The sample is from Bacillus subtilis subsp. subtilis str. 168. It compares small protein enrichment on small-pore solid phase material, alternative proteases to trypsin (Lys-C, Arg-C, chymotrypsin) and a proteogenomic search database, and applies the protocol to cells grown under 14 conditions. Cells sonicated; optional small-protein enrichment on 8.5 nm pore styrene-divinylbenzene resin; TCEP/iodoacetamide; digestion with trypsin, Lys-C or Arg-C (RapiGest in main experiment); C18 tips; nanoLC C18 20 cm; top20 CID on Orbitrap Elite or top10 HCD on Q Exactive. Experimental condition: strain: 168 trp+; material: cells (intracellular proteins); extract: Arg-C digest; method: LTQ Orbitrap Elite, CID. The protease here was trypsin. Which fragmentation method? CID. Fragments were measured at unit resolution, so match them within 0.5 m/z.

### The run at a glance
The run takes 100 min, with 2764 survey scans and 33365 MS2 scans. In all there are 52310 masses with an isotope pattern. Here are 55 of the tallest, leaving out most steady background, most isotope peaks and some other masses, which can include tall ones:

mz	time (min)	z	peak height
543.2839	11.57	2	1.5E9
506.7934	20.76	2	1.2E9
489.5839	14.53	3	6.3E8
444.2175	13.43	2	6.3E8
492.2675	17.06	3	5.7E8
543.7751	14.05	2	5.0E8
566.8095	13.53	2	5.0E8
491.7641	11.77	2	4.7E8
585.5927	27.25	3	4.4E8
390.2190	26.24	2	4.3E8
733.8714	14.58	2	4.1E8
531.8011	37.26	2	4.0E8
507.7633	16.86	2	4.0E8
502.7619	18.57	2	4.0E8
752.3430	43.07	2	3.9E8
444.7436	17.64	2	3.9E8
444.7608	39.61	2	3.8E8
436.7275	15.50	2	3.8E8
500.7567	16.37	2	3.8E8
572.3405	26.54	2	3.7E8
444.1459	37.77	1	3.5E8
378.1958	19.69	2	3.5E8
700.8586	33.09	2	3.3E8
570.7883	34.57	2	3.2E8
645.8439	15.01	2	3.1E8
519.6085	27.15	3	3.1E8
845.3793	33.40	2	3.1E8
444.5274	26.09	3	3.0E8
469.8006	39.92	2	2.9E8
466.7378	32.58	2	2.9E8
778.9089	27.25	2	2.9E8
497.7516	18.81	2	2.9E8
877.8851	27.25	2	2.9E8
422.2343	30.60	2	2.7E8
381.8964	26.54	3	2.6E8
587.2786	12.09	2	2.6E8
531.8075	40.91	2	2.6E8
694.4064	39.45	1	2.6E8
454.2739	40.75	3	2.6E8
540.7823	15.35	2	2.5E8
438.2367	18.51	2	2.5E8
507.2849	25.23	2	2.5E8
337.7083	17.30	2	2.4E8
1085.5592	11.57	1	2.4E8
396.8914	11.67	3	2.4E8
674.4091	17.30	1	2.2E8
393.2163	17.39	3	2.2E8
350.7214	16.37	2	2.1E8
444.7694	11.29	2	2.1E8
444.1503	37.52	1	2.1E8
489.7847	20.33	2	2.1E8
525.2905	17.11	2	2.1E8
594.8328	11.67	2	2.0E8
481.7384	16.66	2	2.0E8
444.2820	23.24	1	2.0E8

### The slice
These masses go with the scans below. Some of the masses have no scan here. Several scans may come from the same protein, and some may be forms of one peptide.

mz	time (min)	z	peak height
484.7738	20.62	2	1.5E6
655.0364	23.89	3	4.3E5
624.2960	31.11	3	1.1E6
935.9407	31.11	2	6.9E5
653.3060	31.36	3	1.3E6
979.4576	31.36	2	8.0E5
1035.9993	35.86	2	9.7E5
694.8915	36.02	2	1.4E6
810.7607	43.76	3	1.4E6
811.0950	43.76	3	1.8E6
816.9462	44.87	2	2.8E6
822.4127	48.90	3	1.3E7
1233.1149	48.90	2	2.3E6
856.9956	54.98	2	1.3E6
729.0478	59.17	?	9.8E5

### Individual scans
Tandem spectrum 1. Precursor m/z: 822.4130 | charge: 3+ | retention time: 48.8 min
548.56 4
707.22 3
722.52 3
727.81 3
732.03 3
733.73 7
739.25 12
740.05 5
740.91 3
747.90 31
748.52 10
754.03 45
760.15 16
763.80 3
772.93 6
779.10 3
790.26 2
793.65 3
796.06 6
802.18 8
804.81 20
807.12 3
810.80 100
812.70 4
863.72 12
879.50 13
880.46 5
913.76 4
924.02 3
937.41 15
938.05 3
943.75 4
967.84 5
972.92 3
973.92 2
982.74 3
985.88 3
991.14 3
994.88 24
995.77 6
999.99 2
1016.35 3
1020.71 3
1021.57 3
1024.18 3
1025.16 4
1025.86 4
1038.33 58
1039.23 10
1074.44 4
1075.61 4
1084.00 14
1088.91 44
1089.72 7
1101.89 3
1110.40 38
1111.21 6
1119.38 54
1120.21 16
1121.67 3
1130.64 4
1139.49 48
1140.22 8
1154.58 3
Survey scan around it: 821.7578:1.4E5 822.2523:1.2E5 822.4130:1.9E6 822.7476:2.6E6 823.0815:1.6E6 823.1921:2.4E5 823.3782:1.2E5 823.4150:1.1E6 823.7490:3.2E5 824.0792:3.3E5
Annotation:
ion	m/z
y16(2+)	863.72
y17(2+)	937.41
y18(2+)	994.88
y19(2+)	1038.33
y20(2+)	1088.91
y21(2+)	1139.49
y21(3+)	760.15
b11	1154.58
b20(2+)	1084.00
b21(2+)	1119.38
Best match: GMTTSDFAEITTDKPEKSLLAPL
Probability: 0.99

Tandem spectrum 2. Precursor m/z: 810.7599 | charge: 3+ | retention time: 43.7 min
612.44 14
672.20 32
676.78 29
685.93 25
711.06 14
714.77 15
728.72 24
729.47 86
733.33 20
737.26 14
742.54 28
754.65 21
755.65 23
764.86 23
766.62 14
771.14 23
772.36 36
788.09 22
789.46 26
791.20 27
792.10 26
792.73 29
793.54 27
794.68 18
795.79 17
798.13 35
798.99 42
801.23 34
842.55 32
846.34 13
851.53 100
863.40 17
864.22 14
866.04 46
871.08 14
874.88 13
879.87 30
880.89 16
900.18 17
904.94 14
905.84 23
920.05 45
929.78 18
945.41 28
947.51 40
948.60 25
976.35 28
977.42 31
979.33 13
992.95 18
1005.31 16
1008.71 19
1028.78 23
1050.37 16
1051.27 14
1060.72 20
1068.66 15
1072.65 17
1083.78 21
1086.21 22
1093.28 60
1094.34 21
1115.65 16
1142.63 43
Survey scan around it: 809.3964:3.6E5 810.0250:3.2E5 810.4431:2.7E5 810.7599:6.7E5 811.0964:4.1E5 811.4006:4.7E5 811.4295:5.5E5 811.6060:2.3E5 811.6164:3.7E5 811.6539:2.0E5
Annotation:
ion	m/z
y6	672.20
y7	729.47
y9	947.51
y15(2+)	788.09
b13(2+)	685.93
b14(2+)	742.54
b16(2+)	851.53
b17(2+)	879.87
b19(2+)	992.95
b20(2+)	1028.78
b21(2+)	1086.21
b22(2+)	1142.63
y9 M+1	948.60
Best match: YILAPKGIQVGTEIMSGPEADIK
Probability: 0.99

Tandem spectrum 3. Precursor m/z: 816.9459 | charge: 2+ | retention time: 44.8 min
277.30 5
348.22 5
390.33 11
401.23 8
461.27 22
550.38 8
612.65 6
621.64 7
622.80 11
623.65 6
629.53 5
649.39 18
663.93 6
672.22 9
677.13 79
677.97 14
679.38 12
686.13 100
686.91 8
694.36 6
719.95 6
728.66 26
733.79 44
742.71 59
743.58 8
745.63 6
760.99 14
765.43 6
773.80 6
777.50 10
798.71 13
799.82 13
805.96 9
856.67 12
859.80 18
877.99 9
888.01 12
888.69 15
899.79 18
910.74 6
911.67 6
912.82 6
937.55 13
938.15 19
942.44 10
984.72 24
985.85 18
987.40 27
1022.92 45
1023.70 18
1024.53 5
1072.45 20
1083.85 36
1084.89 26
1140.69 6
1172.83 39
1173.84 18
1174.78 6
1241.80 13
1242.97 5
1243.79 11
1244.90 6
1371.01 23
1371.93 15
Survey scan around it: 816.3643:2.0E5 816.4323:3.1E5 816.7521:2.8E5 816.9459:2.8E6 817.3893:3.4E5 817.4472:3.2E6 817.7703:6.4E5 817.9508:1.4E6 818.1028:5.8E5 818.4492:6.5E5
Annotation:
ion	m/z
y5	550.38
y6	649.39
y7	777.50
y11	1172.83
y12	1243.79
y12(2+)	622.80
y13(2+)	679.38
b2	277.30
b3	390.33
b4	461.27
b8	856.67
b9	984.72
b10	1083.85
b11	1140.69
b12	1241.80
b12(2+)	621.64
b13	1371.01
b13(2+)	686.13
b14(2+)	742.71
b13-H2O(2+)	677.13
b14-H2O(2+)	733.79
b9 M+1	985.85
b10 M+1	1084.89
y11 M+1	1173.84
b12 M+1	1242.97
y12 M+1	1244.90
b13 M+1	1371.93
Best match: YILAPKGIQVGTEIM
Probability: 0.99

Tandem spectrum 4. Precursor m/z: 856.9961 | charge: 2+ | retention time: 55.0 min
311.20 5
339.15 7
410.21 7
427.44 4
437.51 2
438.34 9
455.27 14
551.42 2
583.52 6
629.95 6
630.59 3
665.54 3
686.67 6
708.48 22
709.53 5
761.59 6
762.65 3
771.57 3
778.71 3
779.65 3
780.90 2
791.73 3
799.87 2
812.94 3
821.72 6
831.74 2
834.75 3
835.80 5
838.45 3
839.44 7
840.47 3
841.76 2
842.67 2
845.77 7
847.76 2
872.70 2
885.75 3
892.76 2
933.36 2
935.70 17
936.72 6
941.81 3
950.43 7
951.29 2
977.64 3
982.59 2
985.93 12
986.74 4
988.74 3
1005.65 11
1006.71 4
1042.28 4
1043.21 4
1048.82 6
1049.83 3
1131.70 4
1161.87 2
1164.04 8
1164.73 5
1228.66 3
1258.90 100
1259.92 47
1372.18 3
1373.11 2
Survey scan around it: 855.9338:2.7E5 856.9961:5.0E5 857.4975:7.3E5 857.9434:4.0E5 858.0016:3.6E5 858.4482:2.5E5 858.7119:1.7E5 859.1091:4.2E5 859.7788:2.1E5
Annotation:
ion	m/z
y7	708.48
y8	821.72
y9	935.70
y10	1048.82
y11	1161.87
y12	1258.90
b7	665.54
b8	778.71
b9	892.76
b10	1005.65
b5-NH3	438.34
b8-NH3	761.59
b10-NH3	988.74
a5	427.44
y4 or b5	455.27
y7 M+1	709.53
b8-NH3 M+1	762.65
y9 M+1	936.72
b10 M+1	1006.71
y10 M+1	1049.83
y12 M+1	1259.92
Best match: VGNALPLINIPVGTVVH
Probability: 0.99

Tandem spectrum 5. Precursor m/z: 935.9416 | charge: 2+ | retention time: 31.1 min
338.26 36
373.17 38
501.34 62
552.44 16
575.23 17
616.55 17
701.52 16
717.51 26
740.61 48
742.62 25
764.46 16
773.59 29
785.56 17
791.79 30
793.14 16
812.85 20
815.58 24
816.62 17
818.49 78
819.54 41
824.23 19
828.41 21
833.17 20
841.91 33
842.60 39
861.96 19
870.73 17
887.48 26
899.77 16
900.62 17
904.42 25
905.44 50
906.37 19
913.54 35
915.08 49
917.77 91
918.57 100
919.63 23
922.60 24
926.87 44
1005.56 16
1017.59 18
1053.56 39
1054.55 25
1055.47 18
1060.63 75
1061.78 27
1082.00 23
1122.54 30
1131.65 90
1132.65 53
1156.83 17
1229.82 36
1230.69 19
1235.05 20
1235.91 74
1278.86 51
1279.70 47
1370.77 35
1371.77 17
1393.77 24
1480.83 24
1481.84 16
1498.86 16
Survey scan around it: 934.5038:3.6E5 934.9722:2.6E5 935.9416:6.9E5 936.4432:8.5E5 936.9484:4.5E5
Annotation:
ion	m/z
y4	501.34
y5	616.55
y6	717.51
y7	818.49
y9	1060.63
y10	1131.65
y11	1278.86
y12	1393.77
y13	1480.83
y14(2+)	791.79
y15(2+)	841.91
b10	1053.56
b13	1370.77
b14	1498.86
y15-H2O(2+)	833.17
b6-H2O	575.23
y3 or b4-H2O	373.17
p-H2O(2+)	926.87
y7 M+1	819.54
b10 M+1	1054.55
y9 M+1	1061.78
y10 M+1	1132.65
y11 M+1	1279.70
b13 M+1	1371.77
y13 M+1	1481.84
Best match: GMTTSDFAEITTDKPEK
Probability: 0.99

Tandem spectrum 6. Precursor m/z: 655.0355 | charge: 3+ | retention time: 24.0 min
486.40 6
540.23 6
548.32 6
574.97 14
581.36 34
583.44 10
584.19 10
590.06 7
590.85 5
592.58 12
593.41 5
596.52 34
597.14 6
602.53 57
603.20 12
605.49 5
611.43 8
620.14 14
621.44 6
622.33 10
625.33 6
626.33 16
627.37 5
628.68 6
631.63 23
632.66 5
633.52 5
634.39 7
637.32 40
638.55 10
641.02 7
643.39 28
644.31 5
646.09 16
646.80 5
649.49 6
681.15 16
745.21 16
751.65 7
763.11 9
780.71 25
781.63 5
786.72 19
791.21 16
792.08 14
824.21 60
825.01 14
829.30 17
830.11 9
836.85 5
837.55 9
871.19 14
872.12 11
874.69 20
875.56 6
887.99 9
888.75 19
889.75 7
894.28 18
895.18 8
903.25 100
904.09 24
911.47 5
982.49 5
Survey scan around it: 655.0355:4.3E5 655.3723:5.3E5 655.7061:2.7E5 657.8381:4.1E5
Annotation:
ion	m/z
y4	486.40
y10(2+)	574.97
y11(2+)	631.63
y12(2+)	681.15
y13(2+)	745.21
y14(2+)	780.71
y15(2+)	824.21
y16(2+)	874.69
y17(2+)	903.25
y17(3+)	602.53
b7	603.20
Best match: SAGTSAQVLGKEGKYVLVR
Probability: 0.99

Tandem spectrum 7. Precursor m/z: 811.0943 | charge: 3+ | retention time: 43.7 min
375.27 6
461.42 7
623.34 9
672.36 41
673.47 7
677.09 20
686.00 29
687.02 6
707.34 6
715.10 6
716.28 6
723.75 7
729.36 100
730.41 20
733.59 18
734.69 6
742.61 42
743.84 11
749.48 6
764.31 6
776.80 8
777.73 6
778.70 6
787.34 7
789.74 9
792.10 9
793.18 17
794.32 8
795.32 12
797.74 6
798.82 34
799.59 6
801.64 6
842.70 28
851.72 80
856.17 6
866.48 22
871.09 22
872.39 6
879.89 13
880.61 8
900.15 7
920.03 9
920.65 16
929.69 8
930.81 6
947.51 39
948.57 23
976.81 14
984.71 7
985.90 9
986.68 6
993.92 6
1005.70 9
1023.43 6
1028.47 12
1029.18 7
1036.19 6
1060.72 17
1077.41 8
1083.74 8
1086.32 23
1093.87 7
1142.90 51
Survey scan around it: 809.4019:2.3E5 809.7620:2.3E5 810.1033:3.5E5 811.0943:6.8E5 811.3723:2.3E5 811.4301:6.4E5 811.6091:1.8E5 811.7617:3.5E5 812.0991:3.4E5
Annotation:
ion	m/z
y3	375.27
y6	672.36
y7	729.36
y9	947.51
y10	1060.72
y19(2+)	985.90
b4	461.42
b9	984.71
b10	1083.74
b13(2+)	686.00
b14(2+)	742.61
b16(2+)	851.72
b17(2+)	879.89
b20(2+)	1028.47
b21(2+)	1086.32
b22(2+)	1142.90
b13-H2O(2+)	677.09
b14-H2O(2+)	733.59
b16-H2O(2+)	842.70
b17-H2O(2+)	871.09
y6 M+1	673.47
y7 M+1	730.41
y9 M+1	948.57
Best match: YILAPKGIQVGTEIMSGPEADIK as its M+1 isotope
Probability: 0.98

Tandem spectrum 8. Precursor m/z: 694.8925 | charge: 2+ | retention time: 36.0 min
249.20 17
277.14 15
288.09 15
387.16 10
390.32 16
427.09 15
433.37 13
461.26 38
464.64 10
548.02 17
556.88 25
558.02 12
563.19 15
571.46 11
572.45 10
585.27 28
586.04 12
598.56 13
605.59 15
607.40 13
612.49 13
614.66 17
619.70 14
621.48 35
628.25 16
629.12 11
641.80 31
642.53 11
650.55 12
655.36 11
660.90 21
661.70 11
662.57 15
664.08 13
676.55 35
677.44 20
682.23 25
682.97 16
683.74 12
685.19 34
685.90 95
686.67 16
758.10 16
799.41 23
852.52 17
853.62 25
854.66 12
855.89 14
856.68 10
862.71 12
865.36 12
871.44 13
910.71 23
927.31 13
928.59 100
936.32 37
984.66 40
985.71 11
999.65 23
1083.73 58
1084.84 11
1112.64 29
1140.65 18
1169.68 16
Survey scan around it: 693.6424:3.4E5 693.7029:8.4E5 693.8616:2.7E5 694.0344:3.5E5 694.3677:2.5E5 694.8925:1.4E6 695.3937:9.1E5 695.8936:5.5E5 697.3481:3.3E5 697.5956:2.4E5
Compared with scan 3, this peptide measures about 244.11 Da lighter. Shared peaks include that scan's b2, b3, b4, b9, b10, b11 and b12(2+). Shifted by that mass, divided by the ion's charge: scan 3's y11 to 928.59 (y9 here), y12 to 999.65 (y10 here), y13(2+) to 556.88 (y11(2+) here).
Annotation:
ion	m/z
y9	928.59
y10	999.65
y11	1112.64
y11(2+)	556.88
b2	277.14
b3	390.32
b4	461.26
b9	984.66
b10	1083.73
b11	1140.65
b12(2+)	621.48
a4	433.37
y2 or a2	249.20
p-H2O(2+)	685.90
b9 M+1	985.71
b10 M+1	1084.84
Best match: YILAPKGIQVGTE
Probability: 0.99

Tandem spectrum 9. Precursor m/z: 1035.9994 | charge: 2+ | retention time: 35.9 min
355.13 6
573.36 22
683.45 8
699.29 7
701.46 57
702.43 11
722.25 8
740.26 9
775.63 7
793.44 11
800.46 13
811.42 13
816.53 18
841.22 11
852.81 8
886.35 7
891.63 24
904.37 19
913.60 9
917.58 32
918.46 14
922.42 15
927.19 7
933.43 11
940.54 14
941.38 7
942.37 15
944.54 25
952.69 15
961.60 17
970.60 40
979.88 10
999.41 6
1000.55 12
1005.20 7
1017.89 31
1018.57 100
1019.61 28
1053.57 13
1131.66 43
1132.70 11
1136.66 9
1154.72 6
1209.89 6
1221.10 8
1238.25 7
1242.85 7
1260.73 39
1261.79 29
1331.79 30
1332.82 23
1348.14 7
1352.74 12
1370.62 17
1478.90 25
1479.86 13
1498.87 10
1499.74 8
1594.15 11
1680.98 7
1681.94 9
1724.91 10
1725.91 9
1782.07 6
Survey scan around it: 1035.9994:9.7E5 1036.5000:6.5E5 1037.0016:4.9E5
Relative to scan 5, the neutral mass is about 200.12 Da heavier. Shared peaks include scan 5's b10, b13 and b14. Moved by the same mass: scan 5's y4 to 701.46 (y6 here), y5 to 816.53 (y7 here), y6 to 917.58 (y8 here), y7 to 1018.57 (y9 here), y9 to 1260.73 (y11 here).
Annotation:
ion	m/z
y5	573.36
y6	701.46
y7	816.53
y8	917.58
y9	1018.57
y10	1131.66
y11	1260.73
y12	1331.79
y13	1478.90
y15	1680.98
y15(2+)	841.22
y16	1782.07
y16(2+)	891.63
y17(2+)	942.37
b8	811.42
b9	940.54
b10	1053.57
b11	1154.72
b13	1370.62
b14	1498.87
b16	1724.91
b17(2+)	927.19
b18(2+)	970.60
y6-H2O	683.45
y9-H2O	1000.55
y11-H2O	1242.85
b7-H2O	722.25
b8-H2O	793.44
b9-H2O	922.42
b7 or y13(2+)	740.26
y6 M+1	702.43
y8 M+1	918.46
b9 M+1	941.38
y9 M+1	1019.61
y10 M+1	1132.70
y11 M+1	1261.79
y12 M+1	1332.82
y13 M+1	1479.86
b14 M+1	1499.74
y15 M+1	1681.94
b16 M+1	1725.91
Best match: GMTTSDFAEITTDKPEKSL
Probability: 0.99

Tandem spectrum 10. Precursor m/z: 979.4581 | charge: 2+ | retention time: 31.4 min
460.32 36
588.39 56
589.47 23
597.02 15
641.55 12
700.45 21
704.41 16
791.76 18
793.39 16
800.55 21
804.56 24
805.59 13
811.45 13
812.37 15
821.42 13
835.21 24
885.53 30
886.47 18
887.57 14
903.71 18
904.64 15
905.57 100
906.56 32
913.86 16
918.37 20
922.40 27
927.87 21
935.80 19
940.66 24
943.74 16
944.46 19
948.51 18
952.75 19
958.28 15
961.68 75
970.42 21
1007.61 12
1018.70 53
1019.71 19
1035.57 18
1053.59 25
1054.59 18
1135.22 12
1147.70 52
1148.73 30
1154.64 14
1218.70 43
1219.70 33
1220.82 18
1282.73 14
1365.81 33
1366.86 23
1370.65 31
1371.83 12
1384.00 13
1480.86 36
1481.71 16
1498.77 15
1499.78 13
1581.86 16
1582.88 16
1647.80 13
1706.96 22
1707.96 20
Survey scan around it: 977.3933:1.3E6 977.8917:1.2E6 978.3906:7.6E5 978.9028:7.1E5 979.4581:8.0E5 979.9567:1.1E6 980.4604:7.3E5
Against scan 5, this peptide measures about 87.03 Da heavier. The peaks in common include that scan's b10, b13 and b14. Shifted by that mass: scan 5's y4 to 588.39 (y5 here), y6 to 804.56 (y7 here), y7 to 905.57 (y8 here), y9 to 1147.70 (y10 here), y10 to 1218.70 (y11 here).
Annotation:
ion	m/z
y4	460.32
y5	588.39
y7	804.56
y8	905.57
y9	1018.70
y10	1147.70
y11	1218.70
y12	1365.81
y13	1480.86
y15(2+)	835.21
y16(2+)	885.53
b8	811.45
b10	1053.59
b11	1154.64
b13	1370.65
b14	1498.77
b8-H2O	793.39
b9-H2O	922.40
b10-H2O	1035.57
b16-H2O	1706.96
p-H2O(2+)	970.42
y5 M+1	589.47
y7 M+1	805.59
y8 M+1	906.56
y9 M+1	1019.71
b10 M+1	1054.59
y10 M+1	1148.73
y11 M+1	1219.70
y12 M+1	1366.86
b13 M+1	1371.83
b14 M+1	1499.78
b16-H2O M+1	1707.96
Best match: GMTTSDFAEITTDKPEKS
Probability: 0.99

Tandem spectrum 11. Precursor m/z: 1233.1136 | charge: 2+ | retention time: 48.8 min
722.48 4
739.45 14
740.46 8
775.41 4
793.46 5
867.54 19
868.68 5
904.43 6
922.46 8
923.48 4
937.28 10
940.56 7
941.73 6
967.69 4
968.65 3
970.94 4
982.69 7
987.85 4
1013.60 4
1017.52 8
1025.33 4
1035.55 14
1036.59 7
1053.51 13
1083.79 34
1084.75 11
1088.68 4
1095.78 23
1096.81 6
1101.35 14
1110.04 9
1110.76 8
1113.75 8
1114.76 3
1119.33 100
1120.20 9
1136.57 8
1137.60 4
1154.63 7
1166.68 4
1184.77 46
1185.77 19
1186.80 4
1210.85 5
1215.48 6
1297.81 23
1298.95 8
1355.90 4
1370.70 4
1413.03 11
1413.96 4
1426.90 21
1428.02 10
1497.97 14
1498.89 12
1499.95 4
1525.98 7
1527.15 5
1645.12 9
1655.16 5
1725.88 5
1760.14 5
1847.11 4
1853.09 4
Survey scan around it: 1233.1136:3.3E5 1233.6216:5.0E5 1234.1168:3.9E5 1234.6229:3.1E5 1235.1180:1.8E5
The same neutral mass as scan 1, in a different charge state and at about the same time. The peaks in common include scan 1's b11, b20(2+), b21(2+), y17(2+) and y20(2+).
Annotation:
ion	m/z
y9	967.69
y10	1095.78
y11	1210.85
y13	1413.03
y14	1525.98
y15	1655.16
y17(2+)	937.28
y20(2+)	1088.68
b9	940.56
b10	1053.51
b11	1154.63
b13	1370.70
b17	1853.09
b20(2+)	1083.79
b21(2+)	1119.33
b7-H2O	722.48
b8-H2O	793.46
b9-H2O	922.46
b10-H2O	1035.55
b11-H2O	1136.57
b9-H2O M+1	923.48
b10-H2O M+1	1036.59
y10 M+1	1096.81
b11-H2O M+1	1137.60
y13 M+1	1413.96
y14 M+1	1527.15
Best match: GMTTSDFAEITTDKPEKSLLAPL
Probability: 0.99

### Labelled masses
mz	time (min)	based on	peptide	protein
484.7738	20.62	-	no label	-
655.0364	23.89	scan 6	SAGTSAQVLGKEGKYVLVR	rplB
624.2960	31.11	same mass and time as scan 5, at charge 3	GMTTSDFAEITTDKPEK	rplB
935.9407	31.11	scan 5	GMTTSDFAEITTDKPEK	rplB
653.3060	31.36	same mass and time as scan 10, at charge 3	GMTTSDFAEITTDKPEKS	rplB
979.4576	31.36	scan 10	GMTTSDFAEITTDKPEKS	rplB
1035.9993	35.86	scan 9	GMTTSDFAEITTDKPEKSL	rplB
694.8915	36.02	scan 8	YILAPKGIQVGTE	rplB
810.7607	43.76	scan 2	YILAPKGIQVGTEIMSGPEADIK	rplB
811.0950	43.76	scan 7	YILAPKGIQVGTEIMSGPEADIK as its M+1 isotope	rplB
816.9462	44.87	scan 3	YILAPKGIQVGTEIM	rplB
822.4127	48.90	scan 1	GMTTSDFAEITTDKPEKSLLAPL	rplB
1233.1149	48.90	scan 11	GMTTSDFAEITTDKPEKSLLAPL	rplB
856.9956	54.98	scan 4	VGNALPLINIPVGTVVH	rplB
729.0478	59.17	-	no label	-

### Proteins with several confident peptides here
- Scans 1, 2, 3, 4, 5, 6, 7, 8, 9, 10 and 11: 9 peptides of Large ribosomal subunit protein uL2 (rplB, P42919). These scans cover residues 15-37, 103-142 and 157-175 of its 277 residues.